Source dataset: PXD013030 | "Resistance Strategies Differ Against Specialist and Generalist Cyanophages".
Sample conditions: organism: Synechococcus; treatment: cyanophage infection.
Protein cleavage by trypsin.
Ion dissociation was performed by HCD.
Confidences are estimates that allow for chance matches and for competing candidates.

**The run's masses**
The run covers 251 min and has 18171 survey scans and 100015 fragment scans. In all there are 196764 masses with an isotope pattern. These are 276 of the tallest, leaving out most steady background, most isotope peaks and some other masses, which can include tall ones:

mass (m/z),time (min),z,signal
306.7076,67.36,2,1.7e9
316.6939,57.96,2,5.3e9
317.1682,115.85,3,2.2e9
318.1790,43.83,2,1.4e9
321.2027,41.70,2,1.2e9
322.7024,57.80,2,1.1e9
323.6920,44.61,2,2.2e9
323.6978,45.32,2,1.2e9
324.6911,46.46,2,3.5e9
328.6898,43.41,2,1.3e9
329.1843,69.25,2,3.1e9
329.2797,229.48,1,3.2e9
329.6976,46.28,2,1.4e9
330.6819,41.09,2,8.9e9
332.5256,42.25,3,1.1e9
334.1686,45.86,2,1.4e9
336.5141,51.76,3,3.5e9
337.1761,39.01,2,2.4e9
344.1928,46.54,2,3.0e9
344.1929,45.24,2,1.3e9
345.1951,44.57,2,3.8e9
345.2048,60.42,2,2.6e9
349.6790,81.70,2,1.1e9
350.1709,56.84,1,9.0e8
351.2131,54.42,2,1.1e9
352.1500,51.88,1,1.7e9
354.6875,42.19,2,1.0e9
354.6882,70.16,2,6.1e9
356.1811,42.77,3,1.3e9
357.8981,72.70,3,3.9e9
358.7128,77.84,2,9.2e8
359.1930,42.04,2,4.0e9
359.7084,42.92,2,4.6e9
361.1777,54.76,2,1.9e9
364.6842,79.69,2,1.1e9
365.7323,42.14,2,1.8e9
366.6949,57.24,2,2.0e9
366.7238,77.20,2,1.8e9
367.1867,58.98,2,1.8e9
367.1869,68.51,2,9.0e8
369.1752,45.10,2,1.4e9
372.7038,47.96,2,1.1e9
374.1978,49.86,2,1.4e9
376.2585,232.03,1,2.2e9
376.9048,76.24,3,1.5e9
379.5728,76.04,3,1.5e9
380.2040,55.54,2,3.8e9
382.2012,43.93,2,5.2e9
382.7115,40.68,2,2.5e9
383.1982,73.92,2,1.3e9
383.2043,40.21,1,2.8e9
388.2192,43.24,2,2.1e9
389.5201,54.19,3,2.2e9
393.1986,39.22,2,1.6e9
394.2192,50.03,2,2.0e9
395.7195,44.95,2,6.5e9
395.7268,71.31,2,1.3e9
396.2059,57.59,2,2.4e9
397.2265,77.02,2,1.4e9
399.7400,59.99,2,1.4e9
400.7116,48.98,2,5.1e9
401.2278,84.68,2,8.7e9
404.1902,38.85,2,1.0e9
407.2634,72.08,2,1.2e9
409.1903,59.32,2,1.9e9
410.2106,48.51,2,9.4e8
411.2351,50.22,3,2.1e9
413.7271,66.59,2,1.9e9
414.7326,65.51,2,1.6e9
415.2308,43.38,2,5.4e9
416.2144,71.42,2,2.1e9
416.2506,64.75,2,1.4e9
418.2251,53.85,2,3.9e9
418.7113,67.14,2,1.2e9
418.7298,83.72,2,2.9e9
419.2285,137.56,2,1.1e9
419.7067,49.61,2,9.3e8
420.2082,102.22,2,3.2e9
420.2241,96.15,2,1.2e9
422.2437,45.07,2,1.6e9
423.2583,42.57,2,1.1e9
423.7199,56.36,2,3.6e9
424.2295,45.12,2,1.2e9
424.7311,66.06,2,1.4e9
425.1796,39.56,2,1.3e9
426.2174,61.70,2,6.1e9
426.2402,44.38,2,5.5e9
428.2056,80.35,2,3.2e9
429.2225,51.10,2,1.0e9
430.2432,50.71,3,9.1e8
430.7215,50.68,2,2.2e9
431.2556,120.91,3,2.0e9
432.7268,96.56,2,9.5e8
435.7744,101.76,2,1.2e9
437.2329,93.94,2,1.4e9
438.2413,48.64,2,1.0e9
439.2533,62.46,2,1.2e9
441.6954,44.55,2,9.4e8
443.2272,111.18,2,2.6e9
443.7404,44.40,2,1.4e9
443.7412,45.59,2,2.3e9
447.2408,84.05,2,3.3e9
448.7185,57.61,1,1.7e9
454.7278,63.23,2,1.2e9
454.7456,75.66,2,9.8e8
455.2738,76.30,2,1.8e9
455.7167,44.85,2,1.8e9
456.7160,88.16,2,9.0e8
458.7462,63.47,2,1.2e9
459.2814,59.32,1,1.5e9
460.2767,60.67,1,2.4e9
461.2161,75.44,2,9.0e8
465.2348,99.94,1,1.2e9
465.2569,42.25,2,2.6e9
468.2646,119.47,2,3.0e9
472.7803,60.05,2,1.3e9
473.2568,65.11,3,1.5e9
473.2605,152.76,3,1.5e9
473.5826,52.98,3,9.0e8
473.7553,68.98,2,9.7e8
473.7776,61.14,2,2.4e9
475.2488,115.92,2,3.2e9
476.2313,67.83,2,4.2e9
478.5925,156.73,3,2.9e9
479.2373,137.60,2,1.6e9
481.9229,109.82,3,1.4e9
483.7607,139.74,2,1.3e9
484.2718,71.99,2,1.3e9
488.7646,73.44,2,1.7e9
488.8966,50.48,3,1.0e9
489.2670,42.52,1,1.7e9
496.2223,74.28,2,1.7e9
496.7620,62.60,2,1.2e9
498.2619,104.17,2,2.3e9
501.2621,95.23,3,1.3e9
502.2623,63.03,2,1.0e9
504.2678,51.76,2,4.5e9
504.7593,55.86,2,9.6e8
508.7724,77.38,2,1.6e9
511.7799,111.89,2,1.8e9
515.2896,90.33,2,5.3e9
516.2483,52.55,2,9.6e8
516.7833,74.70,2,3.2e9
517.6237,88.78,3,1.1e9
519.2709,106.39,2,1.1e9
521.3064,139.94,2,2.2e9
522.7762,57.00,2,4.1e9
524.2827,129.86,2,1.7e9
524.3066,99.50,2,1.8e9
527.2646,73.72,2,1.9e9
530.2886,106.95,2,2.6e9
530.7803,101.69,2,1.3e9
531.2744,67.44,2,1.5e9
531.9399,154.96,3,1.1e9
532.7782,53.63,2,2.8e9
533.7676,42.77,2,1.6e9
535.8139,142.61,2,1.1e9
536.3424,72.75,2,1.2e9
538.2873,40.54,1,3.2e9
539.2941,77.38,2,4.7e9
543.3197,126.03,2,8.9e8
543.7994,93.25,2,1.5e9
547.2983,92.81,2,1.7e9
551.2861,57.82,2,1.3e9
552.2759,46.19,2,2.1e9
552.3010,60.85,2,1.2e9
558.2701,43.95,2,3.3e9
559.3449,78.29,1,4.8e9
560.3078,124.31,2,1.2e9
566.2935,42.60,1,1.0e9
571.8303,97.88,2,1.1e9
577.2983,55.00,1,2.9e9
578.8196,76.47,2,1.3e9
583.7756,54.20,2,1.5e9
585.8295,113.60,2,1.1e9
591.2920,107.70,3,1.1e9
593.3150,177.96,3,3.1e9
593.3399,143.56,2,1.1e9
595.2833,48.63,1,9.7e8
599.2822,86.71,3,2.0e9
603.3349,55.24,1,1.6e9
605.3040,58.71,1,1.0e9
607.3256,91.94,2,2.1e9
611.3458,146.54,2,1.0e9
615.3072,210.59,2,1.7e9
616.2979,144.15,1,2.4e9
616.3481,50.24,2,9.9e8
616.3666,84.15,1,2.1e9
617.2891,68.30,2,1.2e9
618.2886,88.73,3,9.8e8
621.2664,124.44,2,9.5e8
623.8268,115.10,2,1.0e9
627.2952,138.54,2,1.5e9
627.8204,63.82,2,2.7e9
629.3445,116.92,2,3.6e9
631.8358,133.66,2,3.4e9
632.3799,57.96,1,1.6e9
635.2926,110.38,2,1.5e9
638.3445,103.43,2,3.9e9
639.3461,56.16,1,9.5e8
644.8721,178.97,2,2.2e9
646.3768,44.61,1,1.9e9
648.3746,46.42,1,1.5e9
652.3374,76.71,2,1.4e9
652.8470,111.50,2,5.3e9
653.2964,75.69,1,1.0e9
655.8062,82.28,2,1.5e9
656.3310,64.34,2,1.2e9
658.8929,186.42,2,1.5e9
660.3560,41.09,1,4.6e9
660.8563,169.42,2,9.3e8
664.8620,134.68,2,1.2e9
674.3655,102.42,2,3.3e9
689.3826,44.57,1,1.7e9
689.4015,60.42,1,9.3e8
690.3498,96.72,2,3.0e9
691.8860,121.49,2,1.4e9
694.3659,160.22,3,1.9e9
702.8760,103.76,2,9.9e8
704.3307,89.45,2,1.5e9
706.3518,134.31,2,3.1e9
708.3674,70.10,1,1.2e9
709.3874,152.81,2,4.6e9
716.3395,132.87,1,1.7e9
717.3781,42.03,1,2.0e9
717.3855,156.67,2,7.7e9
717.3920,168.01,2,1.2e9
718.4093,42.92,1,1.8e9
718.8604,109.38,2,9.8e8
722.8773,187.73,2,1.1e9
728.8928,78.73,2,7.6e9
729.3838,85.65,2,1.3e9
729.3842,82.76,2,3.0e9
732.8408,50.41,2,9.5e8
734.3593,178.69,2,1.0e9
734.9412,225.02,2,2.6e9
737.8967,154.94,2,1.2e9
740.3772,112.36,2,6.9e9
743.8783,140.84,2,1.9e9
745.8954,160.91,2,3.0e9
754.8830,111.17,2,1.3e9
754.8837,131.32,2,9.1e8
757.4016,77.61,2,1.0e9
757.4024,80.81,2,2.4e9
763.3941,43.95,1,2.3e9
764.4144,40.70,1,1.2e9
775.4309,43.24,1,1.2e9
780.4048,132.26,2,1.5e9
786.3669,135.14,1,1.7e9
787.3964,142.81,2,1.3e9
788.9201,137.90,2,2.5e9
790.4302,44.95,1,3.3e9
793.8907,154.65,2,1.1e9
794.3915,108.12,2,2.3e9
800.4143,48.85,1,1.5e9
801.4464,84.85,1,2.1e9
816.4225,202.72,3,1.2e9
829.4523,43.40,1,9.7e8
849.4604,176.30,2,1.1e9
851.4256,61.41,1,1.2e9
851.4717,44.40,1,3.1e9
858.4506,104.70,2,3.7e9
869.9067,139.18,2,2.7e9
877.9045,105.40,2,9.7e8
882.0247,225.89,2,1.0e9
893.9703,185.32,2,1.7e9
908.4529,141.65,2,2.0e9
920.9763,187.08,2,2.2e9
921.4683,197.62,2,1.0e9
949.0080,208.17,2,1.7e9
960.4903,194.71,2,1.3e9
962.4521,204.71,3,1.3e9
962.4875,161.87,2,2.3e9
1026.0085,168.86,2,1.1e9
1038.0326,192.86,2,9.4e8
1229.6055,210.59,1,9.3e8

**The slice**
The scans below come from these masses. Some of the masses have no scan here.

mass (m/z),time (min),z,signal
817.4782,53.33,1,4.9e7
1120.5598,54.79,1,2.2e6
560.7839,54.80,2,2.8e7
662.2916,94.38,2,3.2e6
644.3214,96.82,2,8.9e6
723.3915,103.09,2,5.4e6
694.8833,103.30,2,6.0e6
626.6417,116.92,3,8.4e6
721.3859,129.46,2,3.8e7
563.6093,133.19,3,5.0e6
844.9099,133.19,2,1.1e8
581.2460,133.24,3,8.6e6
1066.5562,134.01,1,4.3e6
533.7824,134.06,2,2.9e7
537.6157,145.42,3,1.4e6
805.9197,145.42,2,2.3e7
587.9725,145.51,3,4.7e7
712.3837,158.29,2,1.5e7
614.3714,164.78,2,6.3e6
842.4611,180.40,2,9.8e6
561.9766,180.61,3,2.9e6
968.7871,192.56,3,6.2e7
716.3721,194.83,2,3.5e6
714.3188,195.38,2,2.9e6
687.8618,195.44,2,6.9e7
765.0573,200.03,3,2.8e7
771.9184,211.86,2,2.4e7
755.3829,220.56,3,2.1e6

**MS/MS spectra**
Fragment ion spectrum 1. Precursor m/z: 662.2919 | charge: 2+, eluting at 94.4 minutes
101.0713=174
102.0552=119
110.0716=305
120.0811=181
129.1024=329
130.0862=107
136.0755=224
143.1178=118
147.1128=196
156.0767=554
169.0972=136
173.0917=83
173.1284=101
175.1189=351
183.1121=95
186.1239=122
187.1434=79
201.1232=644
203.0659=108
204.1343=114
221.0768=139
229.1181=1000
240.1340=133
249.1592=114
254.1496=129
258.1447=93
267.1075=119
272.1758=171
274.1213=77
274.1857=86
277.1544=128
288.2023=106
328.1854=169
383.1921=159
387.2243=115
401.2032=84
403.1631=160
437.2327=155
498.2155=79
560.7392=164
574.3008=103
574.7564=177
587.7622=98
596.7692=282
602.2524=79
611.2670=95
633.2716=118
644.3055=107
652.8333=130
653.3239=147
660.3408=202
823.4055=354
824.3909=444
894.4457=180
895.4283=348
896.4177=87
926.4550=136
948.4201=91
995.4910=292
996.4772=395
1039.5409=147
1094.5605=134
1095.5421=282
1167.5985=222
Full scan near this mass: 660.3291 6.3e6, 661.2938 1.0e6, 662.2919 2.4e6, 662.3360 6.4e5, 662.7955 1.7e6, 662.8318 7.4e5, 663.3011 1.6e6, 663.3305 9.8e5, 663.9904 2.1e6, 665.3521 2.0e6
Peptide call: none found

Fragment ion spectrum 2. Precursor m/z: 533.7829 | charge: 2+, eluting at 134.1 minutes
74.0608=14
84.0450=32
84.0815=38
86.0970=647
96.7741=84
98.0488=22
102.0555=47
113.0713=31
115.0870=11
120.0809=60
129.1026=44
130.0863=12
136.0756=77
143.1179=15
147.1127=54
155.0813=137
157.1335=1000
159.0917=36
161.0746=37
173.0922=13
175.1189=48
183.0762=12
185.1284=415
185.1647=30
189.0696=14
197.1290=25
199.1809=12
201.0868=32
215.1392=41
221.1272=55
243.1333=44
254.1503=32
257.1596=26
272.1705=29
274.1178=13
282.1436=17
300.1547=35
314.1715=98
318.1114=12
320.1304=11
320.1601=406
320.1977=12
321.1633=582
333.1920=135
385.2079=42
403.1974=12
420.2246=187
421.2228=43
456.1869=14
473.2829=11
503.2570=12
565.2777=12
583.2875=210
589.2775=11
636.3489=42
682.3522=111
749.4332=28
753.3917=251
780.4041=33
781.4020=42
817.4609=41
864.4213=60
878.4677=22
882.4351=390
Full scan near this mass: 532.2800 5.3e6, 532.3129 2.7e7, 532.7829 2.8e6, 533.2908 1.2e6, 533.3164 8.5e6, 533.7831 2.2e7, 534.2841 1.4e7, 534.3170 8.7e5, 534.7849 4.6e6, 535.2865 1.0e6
Peptide call: ALEAVYSWK 99%
What each peak is: 84.0450 = imm. E-H2O; 84.0815 = imm. K-NH3; 86.0970 = imm. L/I; 102.0555 = imm. E; 129.1026 = y1-H2O; 130.0863 = y1-NH3; 136.0756 = imm. Y; 147.1127 = y1; 157.1335 = a2; 159.0917 = imm. W; 173.0922 = internal EA-CO; 183.0762 = internal EA-H2O; 185.1284 = b2; 201.0868 = internal EA; 215.1392 = internal LE-CO; 243.1333 = internal LE; 274.1178 = internal SW; 282.1436 = internal EAV-H2O; 300.1547 = internal EAV; 314.1715 = b3; 333.1920 = y2; 385.2079 = b4; 403.1974 = y3-NH3; 420.2246 = y3; 565.2777 = y4-H2O; 583.2875 = y4; 682.3522 = y5; 753.3917 = y6; 864.4213 = y7-H2O; 882.4351 = y7

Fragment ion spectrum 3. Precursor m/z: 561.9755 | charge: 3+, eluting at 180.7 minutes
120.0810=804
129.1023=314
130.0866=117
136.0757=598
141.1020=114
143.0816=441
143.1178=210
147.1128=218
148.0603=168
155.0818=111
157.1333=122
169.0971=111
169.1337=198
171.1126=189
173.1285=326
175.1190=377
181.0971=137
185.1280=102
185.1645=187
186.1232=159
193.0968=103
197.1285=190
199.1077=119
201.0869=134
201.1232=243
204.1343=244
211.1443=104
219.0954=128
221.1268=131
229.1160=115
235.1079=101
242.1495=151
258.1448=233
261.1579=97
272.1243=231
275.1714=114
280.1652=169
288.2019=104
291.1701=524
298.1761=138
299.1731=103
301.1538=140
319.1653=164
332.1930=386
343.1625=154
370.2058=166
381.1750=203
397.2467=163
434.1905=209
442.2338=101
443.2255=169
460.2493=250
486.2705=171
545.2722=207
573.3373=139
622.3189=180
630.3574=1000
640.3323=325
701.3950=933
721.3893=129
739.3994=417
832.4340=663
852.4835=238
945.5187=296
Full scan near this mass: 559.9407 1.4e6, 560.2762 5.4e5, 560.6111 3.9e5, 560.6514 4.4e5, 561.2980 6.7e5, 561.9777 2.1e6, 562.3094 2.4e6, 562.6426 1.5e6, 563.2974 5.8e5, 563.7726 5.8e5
Peptide call: AAEAPTVVLMAGLQGAGK 99%
What each peak is: 129.1023 = y1-H2O; 130.0866 = y1-NH3; 141.1020 = internal AP-CO; 143.0816 = b2; 143.1178 = internal GL-CO; 147.1128 = y1; 169.0971 = internal AP; 171.1126 = internal GL; 173.1285 = internal TV-CO; 181.0971 = internal PT-H2O; 186.1232 = y2-H2O; 199.1077 = internal PT; 201.0869 = internal AE; 201.1232 = internal TV; 204.1343 = y2; 242.1495 = internal LQ; 258.1448 = y3-NH3; 272.1243 = b3; 275.1714 = y3; 280.1652 = internal PTV-H2O; 298.1761 = internal PTV; 299.1731 = internal GLQ; 332.1930 = y4; 343.1625 = b4; 370.2058 = internal AGLQ; 397.2467 = internal PTVV; 443.2255 = y5-NH3; 460.2493 = y5; 573.3373 = y6; 622.3189 = b7-H2O; 630.3574 = y7; 640.3323 = b7; 701.3950 = y8; 721.3893 = b8-H2O; 739.3994 = b8; 832.4340 = y9; 852.4835 = b9; 945.5187 = y10

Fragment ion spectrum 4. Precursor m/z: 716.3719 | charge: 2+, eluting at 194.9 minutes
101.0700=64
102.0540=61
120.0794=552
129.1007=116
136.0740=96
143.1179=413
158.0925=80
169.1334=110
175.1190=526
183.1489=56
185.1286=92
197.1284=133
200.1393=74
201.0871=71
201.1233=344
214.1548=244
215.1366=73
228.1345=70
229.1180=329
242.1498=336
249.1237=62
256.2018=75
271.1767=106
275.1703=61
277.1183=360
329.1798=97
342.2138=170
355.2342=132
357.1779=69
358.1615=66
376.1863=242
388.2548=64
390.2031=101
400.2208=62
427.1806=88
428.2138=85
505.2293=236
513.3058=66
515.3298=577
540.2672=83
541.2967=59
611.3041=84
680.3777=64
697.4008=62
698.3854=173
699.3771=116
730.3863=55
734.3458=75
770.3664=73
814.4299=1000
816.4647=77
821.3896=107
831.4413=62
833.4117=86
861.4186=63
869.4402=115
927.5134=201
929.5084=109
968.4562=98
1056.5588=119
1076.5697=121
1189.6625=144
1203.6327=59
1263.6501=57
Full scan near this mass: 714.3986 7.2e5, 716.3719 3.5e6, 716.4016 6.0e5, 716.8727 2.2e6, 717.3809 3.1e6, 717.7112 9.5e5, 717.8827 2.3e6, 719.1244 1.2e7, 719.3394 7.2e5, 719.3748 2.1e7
Peptide call: unknown

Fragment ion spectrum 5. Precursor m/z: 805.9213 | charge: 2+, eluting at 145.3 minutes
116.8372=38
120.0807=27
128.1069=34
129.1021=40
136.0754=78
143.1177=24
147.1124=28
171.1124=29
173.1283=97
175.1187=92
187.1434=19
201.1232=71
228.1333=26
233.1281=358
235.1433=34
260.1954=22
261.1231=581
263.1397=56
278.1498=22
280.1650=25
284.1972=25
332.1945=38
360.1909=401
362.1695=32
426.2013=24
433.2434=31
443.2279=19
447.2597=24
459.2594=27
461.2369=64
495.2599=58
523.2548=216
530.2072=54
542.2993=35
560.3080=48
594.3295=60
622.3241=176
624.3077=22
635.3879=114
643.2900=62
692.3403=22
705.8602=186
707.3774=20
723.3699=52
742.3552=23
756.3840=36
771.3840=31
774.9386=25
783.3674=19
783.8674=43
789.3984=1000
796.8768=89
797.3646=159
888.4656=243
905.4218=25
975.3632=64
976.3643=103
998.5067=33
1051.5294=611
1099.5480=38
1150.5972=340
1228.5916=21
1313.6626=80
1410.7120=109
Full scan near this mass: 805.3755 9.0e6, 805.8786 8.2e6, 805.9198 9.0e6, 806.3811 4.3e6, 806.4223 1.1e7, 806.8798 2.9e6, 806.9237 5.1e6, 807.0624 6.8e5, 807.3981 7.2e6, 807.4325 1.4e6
Peptide call: VTPYVYVPSSEELK 99%
What each peak is: 129.1021 = y1-H2O; 136.0754 = imm. Y; 147.1124 = y1; 173.1283 = a2; 201.1232 = b2; 233.1281 = internal PY-CO; 235.1433 = internal YV-CO; 260.1954 = y2; 261.1231 = internal PY; 263.1397 = internal YV; 280.1650 = b3-H2O; 360.1909 = internal PYV; 362.1695 = internal TPY; 426.2013 = internal YVY; 433.2434 = a4; 443.2279 = b4-H2O; 459.2594 = internal VYVP; 461.2369 = b4; 523.2548 = internal PYVY; 530.2072 = internal PSSEE; 542.2993 = b5-H2O; 560.3080 = b5; 622.3241 = internal PYVYV; 643.2900 = internal PSSEEL; 692.3403 = y6; 705.8602 = y12++; 723.3699 = b6; 756.3840 = y13++; 771.3840 = y7-H2O; 789.3984 = y7; 888.4656 = y8; 1051.5294 = y9; 1150.5972 = y10; 1313.6626 = y11; 1410.7120 = y12

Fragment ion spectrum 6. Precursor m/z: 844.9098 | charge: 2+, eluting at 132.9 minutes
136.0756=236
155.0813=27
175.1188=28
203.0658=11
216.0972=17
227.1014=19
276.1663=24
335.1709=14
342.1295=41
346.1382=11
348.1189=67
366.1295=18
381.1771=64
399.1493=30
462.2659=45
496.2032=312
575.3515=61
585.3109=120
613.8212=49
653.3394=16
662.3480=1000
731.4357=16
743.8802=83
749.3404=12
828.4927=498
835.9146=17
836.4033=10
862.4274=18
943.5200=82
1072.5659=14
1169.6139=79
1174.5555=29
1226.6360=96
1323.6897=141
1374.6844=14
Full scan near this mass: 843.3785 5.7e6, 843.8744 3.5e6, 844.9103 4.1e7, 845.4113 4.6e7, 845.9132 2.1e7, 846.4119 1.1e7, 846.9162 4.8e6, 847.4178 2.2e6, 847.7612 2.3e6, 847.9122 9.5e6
Peptide call: DSYPGPEDPGVISVTR 99%
What each peak is: 136.0756 = imm. Y; 155.0813 = internal PG; 175.1188 = y1; 203.0658 = b2; 227.1014 = internal PE; 276.1663 = y2; 342.1295 = internal PED; 348.1189 = b3-H2O; 366.1295 = b3; 381.1771 = internal PGPE; 399.1493 = internal GPED; 462.2659 = y4; 496.2032 = internal PGPED; 575.3515 = y5; 585.3109 = y11++; 613.8212 = y12++; 653.3394 = y13-H2O++; 662.3480 = y13++; 731.4357 = y7; 743.8802 = y14++; 828.4927 = y8; 836.4033 = precursor-NH3++; 943.5200 = y9; 1072.5659 = y10; 1169.6139 = y11; 1226.6360 = y12; 1323.6897 = y13

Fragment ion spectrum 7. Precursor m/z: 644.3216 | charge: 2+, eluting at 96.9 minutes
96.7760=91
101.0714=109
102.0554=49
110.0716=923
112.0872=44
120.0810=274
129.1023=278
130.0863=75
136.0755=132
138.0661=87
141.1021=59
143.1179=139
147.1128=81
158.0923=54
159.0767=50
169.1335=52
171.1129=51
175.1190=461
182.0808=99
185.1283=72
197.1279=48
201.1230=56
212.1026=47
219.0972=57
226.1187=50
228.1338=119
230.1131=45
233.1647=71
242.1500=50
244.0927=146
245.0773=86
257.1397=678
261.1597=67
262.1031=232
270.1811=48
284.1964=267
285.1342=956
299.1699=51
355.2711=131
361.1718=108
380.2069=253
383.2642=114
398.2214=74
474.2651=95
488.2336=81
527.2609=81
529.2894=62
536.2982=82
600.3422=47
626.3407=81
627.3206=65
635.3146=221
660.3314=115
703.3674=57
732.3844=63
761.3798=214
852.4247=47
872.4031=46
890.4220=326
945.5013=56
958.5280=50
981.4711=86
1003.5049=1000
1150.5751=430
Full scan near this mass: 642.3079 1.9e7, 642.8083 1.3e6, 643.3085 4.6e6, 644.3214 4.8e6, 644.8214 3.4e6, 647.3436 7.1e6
Peptide call: HFLETGEIADR 99%
What each peak is: 102.0554 = imm. E; 110.0716 = imm. H; 112.0872 = imm. R-NH3; 120.0810 = imm. F; 158.0923 = y1-NH3; 159.0767 = internal TG; 175.1190 = y1; 185.1283 = internal IA; 233.1647 = internal FL-CO; 257.1397 = a2; 261.1597 = internal FL; 285.1342 = b2; 380.2069 = b3-H2O; 398.2214 = b3; 474.2651 = y4; 527.2609 = b4; 635.3146 = precursor-H2O++; 660.3314 = y6; 761.3798 = y7; 872.4031 = y8-H2O; 890.4220 = y8; 1003.5049 = y9; 1150.5751 = y10

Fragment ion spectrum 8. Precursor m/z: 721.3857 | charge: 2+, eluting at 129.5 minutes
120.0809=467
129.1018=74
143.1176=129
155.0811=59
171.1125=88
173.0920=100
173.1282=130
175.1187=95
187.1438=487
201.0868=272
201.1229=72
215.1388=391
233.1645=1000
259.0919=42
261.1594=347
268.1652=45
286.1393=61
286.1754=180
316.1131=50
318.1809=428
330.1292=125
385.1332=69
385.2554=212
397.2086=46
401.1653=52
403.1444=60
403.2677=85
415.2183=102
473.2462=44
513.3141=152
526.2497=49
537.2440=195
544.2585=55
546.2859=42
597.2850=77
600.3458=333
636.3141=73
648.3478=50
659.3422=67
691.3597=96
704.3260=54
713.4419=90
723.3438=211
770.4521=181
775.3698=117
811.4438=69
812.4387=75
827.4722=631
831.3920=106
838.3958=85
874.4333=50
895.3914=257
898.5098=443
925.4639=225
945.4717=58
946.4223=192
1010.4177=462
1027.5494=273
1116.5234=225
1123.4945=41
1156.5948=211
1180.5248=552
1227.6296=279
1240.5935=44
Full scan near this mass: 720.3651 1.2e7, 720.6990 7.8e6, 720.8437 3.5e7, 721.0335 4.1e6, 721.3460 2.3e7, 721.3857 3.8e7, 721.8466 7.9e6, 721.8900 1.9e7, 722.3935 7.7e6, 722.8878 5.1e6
Peptide call: TLAEEAGGLSGAPLR 99%
What each peak is: 175.1187 = y1; 187.1438 = a2; 215.1388 = b2; 268.1652 = b3-H2O; 286.1754 = b3; 330.1292 = internal AEE; 385.2554 = y3; 397.2086 = b4-H2O; 401.1653 = internal AEEA; 415.2183 = b4; 513.3141 = y5; 526.2497 = b5-H2O; 544.2585 = b5; 597.2850 = b6-H2O; 600.3458 = y6; 770.4521 = y8; 827.4722 = y9; 898.5098 = y10; 1027.5494 = y11; 1156.5948 = y12; 1227.6296 = y13
Looks chimeric with: FIGLDGDSVTM(+15.99)NR/2 at m/z 720.84, with 261.1594 = b2; 318.1809 = b3; 537.2440 = y4; 636.3141 = y5; 723.3438 = y6; 895.3914 = y8; 1010.4177 = y9; 1180.5248 = y11

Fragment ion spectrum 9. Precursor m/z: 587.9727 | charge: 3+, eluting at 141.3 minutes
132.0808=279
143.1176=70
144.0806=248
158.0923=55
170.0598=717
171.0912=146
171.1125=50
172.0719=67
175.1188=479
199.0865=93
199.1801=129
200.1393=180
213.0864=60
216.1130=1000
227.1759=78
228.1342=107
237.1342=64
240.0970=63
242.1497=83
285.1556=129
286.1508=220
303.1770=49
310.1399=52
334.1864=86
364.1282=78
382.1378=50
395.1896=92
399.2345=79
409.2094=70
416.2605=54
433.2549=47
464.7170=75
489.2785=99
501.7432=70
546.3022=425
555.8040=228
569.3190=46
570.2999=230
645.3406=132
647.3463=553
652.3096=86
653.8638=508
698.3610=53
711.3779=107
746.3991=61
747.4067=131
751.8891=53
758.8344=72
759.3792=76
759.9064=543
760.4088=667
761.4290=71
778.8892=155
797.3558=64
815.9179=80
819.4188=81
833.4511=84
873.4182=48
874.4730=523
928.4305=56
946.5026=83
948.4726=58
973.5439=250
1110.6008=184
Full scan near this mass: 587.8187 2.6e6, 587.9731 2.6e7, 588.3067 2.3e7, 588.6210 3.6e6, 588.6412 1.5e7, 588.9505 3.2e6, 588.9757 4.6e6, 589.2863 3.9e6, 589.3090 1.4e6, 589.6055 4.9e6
Peptide call: (+57.02)-WPDPVHVNITGGGVTR 85%
What each peak is: 158.0923 = y1-NH3; 172.0719 = internal GGG; 175.1188 = y1; 200.1393 = internal NI-CO; 213.0864 = internal PD; 216.1130 = a1; 228.1342 = internal NI; 237.1342 = internal VH; 310.1399 = internal PDP; 334.1864 = internal PVH; 395.1896 = b6++; 409.2094 = internal PDPV; 433.2549 = internal PVHV; 489.2785 = y5; 501.7432 = b8++; 546.3022 = y6; 555.8040 = y11++; 647.3463 = y7; 652.3096 = b5; 653.8638 = y13++; 711.3779 = y14++; 759.9064 = y15++; 760.4088 = y15++ isotope; 874.4730 = y9; 973.5439 = y10; 1110.6008 = y11

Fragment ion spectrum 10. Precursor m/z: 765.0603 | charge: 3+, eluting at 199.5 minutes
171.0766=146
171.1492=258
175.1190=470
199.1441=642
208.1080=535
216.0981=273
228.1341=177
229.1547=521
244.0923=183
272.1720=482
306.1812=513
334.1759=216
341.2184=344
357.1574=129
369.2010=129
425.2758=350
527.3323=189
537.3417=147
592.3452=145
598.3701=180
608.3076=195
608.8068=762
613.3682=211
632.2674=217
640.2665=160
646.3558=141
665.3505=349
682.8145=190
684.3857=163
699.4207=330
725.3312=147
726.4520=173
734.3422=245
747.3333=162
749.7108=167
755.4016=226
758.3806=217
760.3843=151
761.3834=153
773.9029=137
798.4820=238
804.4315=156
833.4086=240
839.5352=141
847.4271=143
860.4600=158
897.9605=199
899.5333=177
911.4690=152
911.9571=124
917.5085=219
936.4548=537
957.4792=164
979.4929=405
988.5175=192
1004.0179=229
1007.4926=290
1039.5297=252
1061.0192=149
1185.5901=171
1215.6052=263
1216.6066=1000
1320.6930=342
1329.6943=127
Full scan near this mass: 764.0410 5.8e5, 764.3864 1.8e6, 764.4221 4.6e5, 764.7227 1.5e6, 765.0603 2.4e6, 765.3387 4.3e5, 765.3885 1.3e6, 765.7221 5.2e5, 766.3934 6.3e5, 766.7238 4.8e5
Peptide call: NTAGQDVALTAEVQQLLGDH(+57.02)R 40%
What each peak is: 175.1190 = y1; 216.0981 = b2; 369.2010 = y2; 760.3843 = y13-NH3++; 804.4315 = y14++; 911.4690 = y16++; 1004.0179 = y18++; 1039.5297 = y19++

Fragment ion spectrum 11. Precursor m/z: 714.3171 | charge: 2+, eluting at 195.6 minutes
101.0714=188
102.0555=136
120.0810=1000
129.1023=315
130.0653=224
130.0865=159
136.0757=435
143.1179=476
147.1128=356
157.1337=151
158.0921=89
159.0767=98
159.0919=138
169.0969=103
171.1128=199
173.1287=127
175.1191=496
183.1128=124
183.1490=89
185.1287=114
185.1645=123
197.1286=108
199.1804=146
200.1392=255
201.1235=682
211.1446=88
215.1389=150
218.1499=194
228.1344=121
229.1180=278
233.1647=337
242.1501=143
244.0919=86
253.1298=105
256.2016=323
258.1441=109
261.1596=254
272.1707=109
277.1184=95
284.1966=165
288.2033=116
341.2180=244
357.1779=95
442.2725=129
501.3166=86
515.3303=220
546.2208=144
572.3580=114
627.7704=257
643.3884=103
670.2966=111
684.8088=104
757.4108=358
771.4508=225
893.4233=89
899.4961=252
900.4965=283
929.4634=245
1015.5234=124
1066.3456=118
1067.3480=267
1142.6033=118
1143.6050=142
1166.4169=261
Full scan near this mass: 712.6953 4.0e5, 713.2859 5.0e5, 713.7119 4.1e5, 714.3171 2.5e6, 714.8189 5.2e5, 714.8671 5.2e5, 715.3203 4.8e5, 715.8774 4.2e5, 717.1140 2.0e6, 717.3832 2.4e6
Peptide call: DLFELPAEELAK with an iron(III) ion in place of three protons (+52.911 Da) (unlocalised) 40%
What each peak is: 102.0555 = imm. E; 120.0810 = imm. F; 129.1023 = y1-H2O; 130.0865 = y1-NH3; 147.1128 = y1; 200.1392 = y2-H2O; 201.1235 = a2; 218.1499 = y2; 229.1180 = b2; 442.2725 = y4-H2O; 757.4108 = y7

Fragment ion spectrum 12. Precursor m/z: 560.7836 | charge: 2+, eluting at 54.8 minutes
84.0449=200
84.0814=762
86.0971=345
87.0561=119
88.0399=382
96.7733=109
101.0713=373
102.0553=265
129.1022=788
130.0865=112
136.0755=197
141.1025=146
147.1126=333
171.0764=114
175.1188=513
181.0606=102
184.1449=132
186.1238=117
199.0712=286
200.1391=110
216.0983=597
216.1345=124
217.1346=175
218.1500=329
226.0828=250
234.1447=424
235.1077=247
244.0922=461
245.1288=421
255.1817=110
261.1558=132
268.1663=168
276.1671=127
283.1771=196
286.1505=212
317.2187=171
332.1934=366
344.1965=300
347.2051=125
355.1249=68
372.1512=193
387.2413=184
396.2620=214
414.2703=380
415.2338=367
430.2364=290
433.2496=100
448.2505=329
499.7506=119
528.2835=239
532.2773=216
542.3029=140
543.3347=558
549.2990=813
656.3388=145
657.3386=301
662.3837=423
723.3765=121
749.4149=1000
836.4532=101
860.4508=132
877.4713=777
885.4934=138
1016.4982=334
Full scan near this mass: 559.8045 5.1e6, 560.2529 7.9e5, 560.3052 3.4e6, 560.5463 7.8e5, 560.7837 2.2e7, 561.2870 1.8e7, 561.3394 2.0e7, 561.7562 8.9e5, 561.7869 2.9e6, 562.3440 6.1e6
Peptide call: NEQSLTTATR 99%
What each peak is: 84.0449 = imm. E-H2O; 86.0971 = imm. L/I; 87.0561 = a1; 101.0713 = imm. Q; 102.0553 = imm. E; 175.1188 = y1; 216.0983 = a2; 226.0828 = b2-H2O; 244.0922 = b2; 276.1671 = y2; 347.2051 = y3; 355.1249 = b3-NH3; 372.1512 = b3; 430.2364 = y4-H2O; 448.2505 = y4; 532.2773 = y5-NH3; 549.2990 = y5; 662.3837 = y6; 749.4149 = y7; 860.4508 = y8-NH3; 877.4713 = y8

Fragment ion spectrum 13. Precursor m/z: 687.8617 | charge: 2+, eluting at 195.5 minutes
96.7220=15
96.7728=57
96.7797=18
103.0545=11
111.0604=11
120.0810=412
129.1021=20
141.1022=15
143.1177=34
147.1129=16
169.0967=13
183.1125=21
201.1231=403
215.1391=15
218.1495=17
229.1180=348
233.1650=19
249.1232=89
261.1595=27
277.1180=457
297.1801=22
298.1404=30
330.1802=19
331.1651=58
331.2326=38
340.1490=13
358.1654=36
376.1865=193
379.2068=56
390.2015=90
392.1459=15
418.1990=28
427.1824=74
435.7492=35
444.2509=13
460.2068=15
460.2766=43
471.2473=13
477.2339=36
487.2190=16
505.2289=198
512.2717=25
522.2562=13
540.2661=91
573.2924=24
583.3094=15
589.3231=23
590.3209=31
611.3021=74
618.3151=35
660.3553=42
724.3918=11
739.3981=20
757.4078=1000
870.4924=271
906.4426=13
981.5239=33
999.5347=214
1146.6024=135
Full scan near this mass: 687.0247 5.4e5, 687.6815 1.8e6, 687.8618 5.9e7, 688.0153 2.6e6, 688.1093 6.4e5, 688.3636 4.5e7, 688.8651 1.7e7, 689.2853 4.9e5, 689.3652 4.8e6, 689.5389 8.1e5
Peptide call: DLFELPAEELAK 99%
What each peak is: 120.0810 = imm. F; 129.1021 = y1-H2O; 141.1022 = internal PA-CO; 147.1129 = y1; 169.0967 = internal PA; 201.1231 = a2; 218.1495 = y2; 229.1180 = b2; 233.1650 = internal LF-CO; 249.1232 = internal FE-CO; 261.1595 = internal LF; 277.1180 = internal FE; 298.1404 = internal PAE; 331.2326 = y3; 376.1865 = b3; 379.2068 = y7++; 390.2015 = internal LFE; 427.1824 = internal PAEE; 435.7492 = y8++; 460.2766 = y4; 477.2339 = a4; 487.2190 = b4-H2O; 505.2289 = b4; 540.2661 = internal PAEEL; 589.3231 = y5; 590.3209 = a5; 611.3021 = internal PAEELA; 618.3151 = b5; 660.3553 = y6; 739.3981 = y7-H2O; 757.4078 = y7; 870.4924 = y8; 981.5239 = y9-H2O; 999.5347 = y9; 1146.6024 = y10

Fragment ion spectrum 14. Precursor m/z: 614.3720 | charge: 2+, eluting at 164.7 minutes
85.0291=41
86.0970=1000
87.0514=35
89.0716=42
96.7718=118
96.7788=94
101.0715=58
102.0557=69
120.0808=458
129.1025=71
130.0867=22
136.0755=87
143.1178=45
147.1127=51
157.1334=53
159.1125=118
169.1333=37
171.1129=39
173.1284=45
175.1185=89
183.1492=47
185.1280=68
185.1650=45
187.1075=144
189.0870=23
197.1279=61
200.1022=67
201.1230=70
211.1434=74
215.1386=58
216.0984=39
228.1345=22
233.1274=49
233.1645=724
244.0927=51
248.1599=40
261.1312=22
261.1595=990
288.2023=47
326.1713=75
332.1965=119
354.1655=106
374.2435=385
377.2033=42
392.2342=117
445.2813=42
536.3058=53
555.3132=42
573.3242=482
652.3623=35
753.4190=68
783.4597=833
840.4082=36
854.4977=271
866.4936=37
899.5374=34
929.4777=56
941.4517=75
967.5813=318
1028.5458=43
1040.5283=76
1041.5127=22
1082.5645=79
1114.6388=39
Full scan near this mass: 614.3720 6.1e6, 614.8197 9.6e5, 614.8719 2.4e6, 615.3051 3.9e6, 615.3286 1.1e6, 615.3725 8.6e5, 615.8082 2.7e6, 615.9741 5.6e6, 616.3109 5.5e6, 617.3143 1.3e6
Peptide call: IFLAPLPVETK 99%
What each peak is: 86.0970 = imm. L/I; 102.0557 = imm. E; 120.0808 = imm. F; 129.1025 = y1-H2O; 130.0867 = y1-NH3; 147.1127 = y1; 157.1334 = internal LA-CO; 169.1333 = internal PV-CO; 183.1492 = internal PL-CO; 185.1280 = internal LA; 197.1279 = internal PV; 211.1434 = internal PL; 233.1645 = a2; 248.1599 = y2; 261.1595 = b2; 326.1713 = internal PVE; 332.1965 = internal FLA; 374.2435 = b3; 377.2033 = y3; 392.2342 = y7++; 445.2813 = b4; 536.3058 = internal PLPVE; 555.3132 = y5-H2O; 573.3242 = y5; 783.4597 = y7; 854.4977 = y8; 967.5813 = y9

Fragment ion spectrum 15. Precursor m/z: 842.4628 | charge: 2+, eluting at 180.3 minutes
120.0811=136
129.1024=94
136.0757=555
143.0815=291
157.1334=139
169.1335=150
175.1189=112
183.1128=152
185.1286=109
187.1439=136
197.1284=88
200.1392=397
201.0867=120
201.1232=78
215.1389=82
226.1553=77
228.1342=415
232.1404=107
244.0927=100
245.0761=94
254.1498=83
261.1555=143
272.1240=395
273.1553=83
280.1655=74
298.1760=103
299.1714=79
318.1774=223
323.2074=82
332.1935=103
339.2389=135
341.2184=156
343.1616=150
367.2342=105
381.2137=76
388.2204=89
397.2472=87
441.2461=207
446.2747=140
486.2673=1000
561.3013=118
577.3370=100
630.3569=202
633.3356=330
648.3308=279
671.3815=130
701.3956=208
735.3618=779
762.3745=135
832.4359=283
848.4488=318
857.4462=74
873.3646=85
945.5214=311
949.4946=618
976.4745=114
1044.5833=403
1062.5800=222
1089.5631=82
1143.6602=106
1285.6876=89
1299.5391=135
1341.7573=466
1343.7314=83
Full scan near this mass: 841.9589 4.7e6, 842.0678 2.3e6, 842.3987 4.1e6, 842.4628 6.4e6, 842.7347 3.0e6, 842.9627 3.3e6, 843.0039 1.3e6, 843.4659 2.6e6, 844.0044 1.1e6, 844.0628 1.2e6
The same neutral mass as scan 3, in a different charge state and at about the same time. Recurring here: that scan's b2, b3, b4, y4, y7, y8, y9 and y10.
Peptide call: AAEAPTVVLMAGLQGAGK 98%
What each peak is: 129.1024 = y1-H2O; 143.0815 = b2; 272.1240 = b3; 280.1655 = internal PTV-H2O; 298.1760 = internal PTV; 299.1714 = internal GLQ; 332.1935 = y4; 343.1616 = b4; 397.2472 = internal PTVV; 630.3569 = y7; 671.3815 = y14++; 701.3956 = y8; 832.4359 = y9; 945.5214 = y10; 1044.5833 = y11; 1143.6602 = y12; 1341.7573 = y14

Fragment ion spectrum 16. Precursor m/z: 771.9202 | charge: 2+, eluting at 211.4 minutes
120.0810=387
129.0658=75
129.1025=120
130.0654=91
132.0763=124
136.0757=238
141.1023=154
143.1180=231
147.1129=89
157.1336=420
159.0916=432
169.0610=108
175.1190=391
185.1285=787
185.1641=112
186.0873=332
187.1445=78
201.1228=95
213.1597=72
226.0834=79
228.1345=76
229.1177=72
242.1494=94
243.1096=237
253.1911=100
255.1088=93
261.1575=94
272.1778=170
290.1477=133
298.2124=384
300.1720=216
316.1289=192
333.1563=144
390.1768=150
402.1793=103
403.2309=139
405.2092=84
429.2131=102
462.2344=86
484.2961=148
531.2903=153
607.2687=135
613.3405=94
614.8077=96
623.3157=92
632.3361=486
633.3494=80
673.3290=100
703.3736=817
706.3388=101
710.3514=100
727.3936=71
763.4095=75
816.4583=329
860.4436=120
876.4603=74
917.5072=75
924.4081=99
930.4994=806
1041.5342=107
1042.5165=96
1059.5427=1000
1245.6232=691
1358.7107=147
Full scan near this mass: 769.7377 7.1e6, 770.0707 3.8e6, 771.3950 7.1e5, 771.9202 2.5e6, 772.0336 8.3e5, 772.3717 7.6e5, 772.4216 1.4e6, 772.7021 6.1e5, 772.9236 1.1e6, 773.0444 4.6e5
Peptide call: ALLWENLATQLDR 99%
What each peak is: 157.1336 = a2; 159.0916 = imm. W; 175.1190 = y1; 185.1285 = b2; 201.1228 = internal LD-CO; 228.1345 = internal NL; 229.1177 = internal LD; 242.1494 = internal QL; 272.1778 = internal LW-CO; 290.1477 = y2; 298.2124 = b3; 300.1720 = internal LW; 316.1289 = internal WE; 403.2309 = y3; 429.2131 = internal LWE; 484.2961 = b4; 531.2903 = y4; 613.3405 = b5; 614.8077 = y10-NH3++; 623.3157 = y10++; 632.3361 = y5; 703.3736 = y6; 710.3514 = b6-NH3; 727.3936 = y12-H2O++; 763.4095 = precursor-NH3++; 816.4583 = y7; 930.4994 = y8; 1041.5342 = y9-H2O; 1042.5165 = y9-NH3; 1059.5427 = y9; 1245.6232 = y10; 1358.7107 = y11

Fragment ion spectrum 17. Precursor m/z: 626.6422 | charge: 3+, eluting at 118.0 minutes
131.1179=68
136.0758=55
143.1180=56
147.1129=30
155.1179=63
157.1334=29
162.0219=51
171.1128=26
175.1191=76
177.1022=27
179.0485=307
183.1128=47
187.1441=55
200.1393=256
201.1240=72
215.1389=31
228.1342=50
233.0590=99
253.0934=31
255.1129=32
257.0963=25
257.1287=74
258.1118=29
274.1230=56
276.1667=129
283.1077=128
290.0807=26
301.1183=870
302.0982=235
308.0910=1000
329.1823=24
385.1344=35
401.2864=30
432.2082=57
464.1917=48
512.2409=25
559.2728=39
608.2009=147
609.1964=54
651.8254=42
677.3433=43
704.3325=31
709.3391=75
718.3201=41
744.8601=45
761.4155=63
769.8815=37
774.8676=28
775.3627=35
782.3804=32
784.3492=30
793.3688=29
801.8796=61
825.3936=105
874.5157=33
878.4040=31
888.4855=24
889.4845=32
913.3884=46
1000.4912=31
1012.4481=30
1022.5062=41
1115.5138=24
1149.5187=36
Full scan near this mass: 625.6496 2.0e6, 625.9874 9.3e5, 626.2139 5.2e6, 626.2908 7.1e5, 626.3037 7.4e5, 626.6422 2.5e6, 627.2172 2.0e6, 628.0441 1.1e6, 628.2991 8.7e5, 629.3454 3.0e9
Peptide call: LC(+57.02)NAN(+0.98)GM(+15.99)SHLSTGDLLR via the M+2 peak 60%
What each peak is: 175.1191 = y1; 274.1230 = b2; 329.1823 = y6-NH3++; 401.2864 = y3; 651.8254 = y12++; 677.3433 = y13-CH4SO++; 709.3391 = y13++; 744.8601 = y14++; 761.4155 = y7; 769.8815 = y15-CH4SO++; 793.3688 = y15-NH3++; 801.8796 = y15++

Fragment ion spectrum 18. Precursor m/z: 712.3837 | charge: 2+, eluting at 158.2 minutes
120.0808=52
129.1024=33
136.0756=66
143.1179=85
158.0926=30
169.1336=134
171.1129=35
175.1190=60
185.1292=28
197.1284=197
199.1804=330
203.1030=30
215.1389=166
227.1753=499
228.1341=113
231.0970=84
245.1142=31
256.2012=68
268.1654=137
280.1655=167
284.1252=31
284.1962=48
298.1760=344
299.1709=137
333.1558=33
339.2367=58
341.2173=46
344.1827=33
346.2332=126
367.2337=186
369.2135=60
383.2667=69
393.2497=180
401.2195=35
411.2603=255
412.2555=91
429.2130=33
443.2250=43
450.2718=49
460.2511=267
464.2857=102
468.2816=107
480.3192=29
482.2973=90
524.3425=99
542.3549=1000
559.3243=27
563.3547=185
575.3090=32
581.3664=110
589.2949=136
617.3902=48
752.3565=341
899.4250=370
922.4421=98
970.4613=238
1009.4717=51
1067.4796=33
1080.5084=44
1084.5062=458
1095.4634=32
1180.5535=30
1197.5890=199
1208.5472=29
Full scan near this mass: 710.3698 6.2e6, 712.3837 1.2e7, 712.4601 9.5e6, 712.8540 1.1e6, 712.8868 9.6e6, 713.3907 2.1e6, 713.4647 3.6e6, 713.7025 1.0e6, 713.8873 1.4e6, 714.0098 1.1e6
Peptide call: ILINAFYEPSTR 99%
What each peak is: 120.0808 = imm. F; 136.0756 = imm. Y; 158.0926 = y1-NH3; 175.1190 = y1; 199.1804 = a2; 227.1753 = b2; 299.1709 = internal INA; 333.1558 = internal NAF; 341.2173 = internal LIN; 412.2555 = internal LINA; 443.2250 = y4-NH3; 460.2511 = y4; 589.2949 = y5; 752.3565 = y6; 899.4250 = y7; 970.4613 = y8; 1067.4796 = y9-NH3; 1084.5062 = y9; 1180.5535 = y10-NH3; 1197.5890 = y10

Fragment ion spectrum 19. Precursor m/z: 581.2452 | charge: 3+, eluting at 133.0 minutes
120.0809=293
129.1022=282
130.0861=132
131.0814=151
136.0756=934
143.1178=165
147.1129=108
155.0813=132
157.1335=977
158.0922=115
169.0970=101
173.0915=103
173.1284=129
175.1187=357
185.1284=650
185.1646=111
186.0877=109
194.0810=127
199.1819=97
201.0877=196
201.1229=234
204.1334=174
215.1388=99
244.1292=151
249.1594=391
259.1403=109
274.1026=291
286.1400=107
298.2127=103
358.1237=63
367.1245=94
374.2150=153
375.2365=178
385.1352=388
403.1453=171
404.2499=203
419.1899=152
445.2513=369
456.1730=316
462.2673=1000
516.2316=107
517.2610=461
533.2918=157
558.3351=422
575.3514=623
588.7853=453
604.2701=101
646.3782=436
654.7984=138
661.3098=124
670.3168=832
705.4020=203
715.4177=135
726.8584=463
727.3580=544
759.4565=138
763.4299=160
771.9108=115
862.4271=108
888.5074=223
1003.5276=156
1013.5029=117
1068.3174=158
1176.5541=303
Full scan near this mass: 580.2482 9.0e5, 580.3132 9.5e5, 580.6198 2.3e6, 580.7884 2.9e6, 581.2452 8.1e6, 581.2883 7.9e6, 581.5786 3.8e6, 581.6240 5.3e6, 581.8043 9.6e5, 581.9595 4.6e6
Peptide call: DSYPGPEDPGVISVTR, carrying an iron(III) ion in place of three protons (+52.911 Da) at an undetermined site 40%
What each peak is: 136.0756 = imm. Y; 158.0922 = y1-NH3; 175.1187 = y1; 259.1403 = y2-NH3; 375.2365 = y3; 462.2673 = y4; 575.3514 = y5; 1068.3174 = b10

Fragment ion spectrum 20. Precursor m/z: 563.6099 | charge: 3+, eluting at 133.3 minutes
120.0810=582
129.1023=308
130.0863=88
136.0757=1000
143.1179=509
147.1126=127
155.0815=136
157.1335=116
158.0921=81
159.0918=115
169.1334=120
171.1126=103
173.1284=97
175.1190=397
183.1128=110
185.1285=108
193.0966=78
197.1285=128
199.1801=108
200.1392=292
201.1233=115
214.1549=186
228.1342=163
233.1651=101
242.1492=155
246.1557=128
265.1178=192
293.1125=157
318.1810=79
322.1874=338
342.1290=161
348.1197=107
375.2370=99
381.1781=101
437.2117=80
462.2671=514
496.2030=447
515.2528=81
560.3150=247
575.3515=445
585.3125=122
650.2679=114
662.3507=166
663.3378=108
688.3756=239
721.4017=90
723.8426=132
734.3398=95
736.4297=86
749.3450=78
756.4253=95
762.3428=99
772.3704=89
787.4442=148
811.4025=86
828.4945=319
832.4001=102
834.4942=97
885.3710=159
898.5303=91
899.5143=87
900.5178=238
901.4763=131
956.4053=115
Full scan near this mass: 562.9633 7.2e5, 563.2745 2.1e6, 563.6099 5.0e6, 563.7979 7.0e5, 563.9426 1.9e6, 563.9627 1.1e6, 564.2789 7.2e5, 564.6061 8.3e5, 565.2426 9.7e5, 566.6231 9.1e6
Same neutral mass as scan 6, at another charge and at about the same time. The peaks in common include scan 6's y1, y4, y5, y8, y11++ and y13++.
Peptide call: DSYPGPEDPGVISVTR 90%
What each peak is: 136.0757 = imm. Y; 158.0921 = y1-NH3; 175.1190 = y1; 342.1290 = internal PED; 348.1197 = b3-H2O; 375.2370 = y3; 381.1781 = internal PGPE; 462.2671 = y4; 496.2030 = internal PGPED; 575.3515 = y5; 585.3125 = y11++; 662.3507 = y13++; 828.4945 = y8

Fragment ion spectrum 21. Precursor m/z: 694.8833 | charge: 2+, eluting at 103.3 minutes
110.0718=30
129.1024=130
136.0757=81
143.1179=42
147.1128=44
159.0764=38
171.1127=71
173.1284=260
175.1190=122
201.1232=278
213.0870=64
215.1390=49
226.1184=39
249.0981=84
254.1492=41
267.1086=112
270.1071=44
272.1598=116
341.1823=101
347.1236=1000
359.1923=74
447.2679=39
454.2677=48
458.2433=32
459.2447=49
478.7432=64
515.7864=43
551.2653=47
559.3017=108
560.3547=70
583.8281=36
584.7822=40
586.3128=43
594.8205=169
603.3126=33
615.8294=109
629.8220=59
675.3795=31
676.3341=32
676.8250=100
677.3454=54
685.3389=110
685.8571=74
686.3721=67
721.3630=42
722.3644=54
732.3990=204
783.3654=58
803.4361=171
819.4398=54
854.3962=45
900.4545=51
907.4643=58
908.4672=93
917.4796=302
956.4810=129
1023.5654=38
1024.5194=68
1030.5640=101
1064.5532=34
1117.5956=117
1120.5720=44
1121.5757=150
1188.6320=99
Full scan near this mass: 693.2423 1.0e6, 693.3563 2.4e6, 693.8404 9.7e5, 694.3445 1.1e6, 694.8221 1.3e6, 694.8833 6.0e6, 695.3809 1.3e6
Peptide call: SLASLNAGDLSGKR 90%
What each peak is: 159.0764 = internal AS; 173.1284 = a2; 175.1190 = y1; 201.1232 = b2; 254.1492 = b3-H2O; 272.1598 = b3; 341.1823 = b4-H2O; 359.1923 = b4; 447.2679 = y4; 454.2677 = b5-H2O; 459.2447 = y9++; 515.7864 = y10++; 559.3017 = y11++; 560.3547 = y5; 594.8205 = y12++; 675.3795 = y6; 732.3990 = y7; 803.4361 = y8; 900.4545 = y9-NH3; 917.4796 = y9; 1030.5640 = y10; 1117.5956 = y11; 1188.6320 = y12

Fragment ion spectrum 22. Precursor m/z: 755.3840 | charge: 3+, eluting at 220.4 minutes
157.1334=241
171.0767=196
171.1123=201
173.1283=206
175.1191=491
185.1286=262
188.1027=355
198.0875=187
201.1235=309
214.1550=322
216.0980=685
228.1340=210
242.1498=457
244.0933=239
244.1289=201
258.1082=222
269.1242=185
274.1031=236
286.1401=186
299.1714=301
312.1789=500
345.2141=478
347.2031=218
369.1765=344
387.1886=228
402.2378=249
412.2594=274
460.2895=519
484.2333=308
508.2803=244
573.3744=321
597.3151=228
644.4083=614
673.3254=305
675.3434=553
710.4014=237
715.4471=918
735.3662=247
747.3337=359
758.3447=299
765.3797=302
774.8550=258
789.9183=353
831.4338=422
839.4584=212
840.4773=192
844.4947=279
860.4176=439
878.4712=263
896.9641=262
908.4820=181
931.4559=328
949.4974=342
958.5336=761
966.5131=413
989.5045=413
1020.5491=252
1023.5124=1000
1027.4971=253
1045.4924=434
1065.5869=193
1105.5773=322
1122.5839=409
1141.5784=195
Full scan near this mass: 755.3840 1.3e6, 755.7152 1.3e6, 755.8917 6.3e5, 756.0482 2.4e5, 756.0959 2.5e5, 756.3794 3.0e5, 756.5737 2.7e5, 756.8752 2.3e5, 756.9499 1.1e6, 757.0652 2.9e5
Peptide call: NTAGQDVALT(+27.99)AEVQQLLGDHR 85%
What each peak is: 175.1191 = y1; 188.1027 = a2; 198.0875 = b2-H2O; 216.0980 = b2; 269.1242 = b3-H2O; 286.1401 = internal DVA; 312.1789 = y2; 412.2594 = internal QLLG; 484.2333 = y4; 597.3151 = y5; 710.4014 = y6; 789.9183 = y14++; 839.4584 = y15++; 896.9641 = y16++; 949.4974 = y8-NH3; 966.5131 = y8; 989.5045 = y18++; 1065.5869 = y9
Looks chimeric with: TPGFTGADLANLM(+15.99)NEAAILTAR/3 at m/z 755.05, with 347.2031 = y3; 460.2895 = y4; 573.3744 = y5; 644.4083 = y6; 715.4471 = y7; 747.3337 = b8; 844.4947 = y8; 860.4176 = b9; 931.4559 = b10; 958.5336 = y9; 1045.4924 = b11; 1105.5773 = y10

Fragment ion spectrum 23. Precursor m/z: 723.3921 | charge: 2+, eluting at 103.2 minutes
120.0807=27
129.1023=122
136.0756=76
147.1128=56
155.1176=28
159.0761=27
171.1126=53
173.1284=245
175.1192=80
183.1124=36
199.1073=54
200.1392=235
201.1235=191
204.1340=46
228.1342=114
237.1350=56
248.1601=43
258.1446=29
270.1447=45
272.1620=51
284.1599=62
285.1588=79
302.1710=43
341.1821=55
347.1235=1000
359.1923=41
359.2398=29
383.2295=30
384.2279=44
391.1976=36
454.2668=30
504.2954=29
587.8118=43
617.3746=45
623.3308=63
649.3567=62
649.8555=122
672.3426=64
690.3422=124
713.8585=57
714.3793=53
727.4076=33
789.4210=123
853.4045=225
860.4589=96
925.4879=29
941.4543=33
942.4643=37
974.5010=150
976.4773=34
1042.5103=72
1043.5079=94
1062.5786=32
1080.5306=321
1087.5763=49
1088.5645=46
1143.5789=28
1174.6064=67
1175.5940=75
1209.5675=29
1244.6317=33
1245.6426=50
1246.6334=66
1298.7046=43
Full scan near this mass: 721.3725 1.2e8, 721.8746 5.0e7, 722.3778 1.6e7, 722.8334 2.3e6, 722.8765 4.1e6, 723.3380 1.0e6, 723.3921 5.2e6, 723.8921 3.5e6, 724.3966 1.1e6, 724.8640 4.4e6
Relative to scan 21, the neutral mass is about 57.02 Da heavier. Recurring here: that scan's b2, b3, b4 and y1. Shifted by that mass: that scan's y5 to 617.3746, y7 to 789.4210, y8 to 860.4589, y9 to 974.5010, y10 to 1087.5763.
Peptide call: SLASLNAGDLSGK(+57.02)R 70%
What each peak is: 173.1284 = a2; 175.1192 = y1; 183.1124 = b2-H2O; 201.1235 = b2; 258.1446 = internal LSG; 272.1620 = b3; 341.1821 = b4-H2O; 359.1923 = b4; 454.2668 = b5-H2O; 587.8118 = y11++; 617.3746 = y5; 623.3308 = y12++; 714.3793 = b8; 789.4210 = y7; 860.4589 = y8; 974.5010 = y9; 1087.5763 = y10; 1174.6064 = y11

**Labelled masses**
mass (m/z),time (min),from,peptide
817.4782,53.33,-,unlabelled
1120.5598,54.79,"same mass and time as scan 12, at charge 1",NEQSLTTATR
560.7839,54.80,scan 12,NEQSLTTATR
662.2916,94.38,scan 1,unlabelled
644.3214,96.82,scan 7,HFLETGEIADR
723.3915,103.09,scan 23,SLASLNAGDLSGK(+57.02)R (uncertain)
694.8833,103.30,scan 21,SLASLNAGDLSGKR
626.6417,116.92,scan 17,LC(+57.02)NAN(+0.98)GM(+15.99)SHLSTGDLLR via the M+2 peak (uncertain)
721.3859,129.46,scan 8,TLAEEAGGLSGAPLR
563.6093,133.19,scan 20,DSYPGPEDPGVISVTR
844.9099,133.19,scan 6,DSYPGPEDPGVISVTR
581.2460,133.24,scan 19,"DSYPGPEDPGVISVTR, carrying an iron(III) ion in place of three protons (+52.911 Da) at an undetermined site (only a guess)"
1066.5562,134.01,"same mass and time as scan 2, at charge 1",ALEAVYSWK
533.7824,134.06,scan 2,ALEAVYSWK
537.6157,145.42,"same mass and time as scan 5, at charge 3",VTPYVYVPSSEELK
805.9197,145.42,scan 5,VTPYVYVPSSEELK
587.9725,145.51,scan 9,(+57.02)-WPDPVHVNITGGGVTR
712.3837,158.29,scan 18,ILINAFYEPSTR
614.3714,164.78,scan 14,IFLAPLPVETK
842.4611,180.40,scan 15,AAEAPTVVLMAGLQGAGK
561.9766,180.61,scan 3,AAEAPTVVLMAGLQGAGK
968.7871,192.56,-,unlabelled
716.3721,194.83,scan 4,unlabelled
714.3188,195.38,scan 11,"DLFELPAEELAK plus an iron(III) ion in place of three protons (+52.911 Da), site not determined (only a guess)"
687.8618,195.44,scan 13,DLFELPAEELAK
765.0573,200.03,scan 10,NTAGQDVALTAEVQQLLGDH(+57.02)R (only a guess)
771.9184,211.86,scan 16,ALLWENLATQLDR
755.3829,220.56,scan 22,NTAGQDVALT(+27.99)AEVQQLLGDHR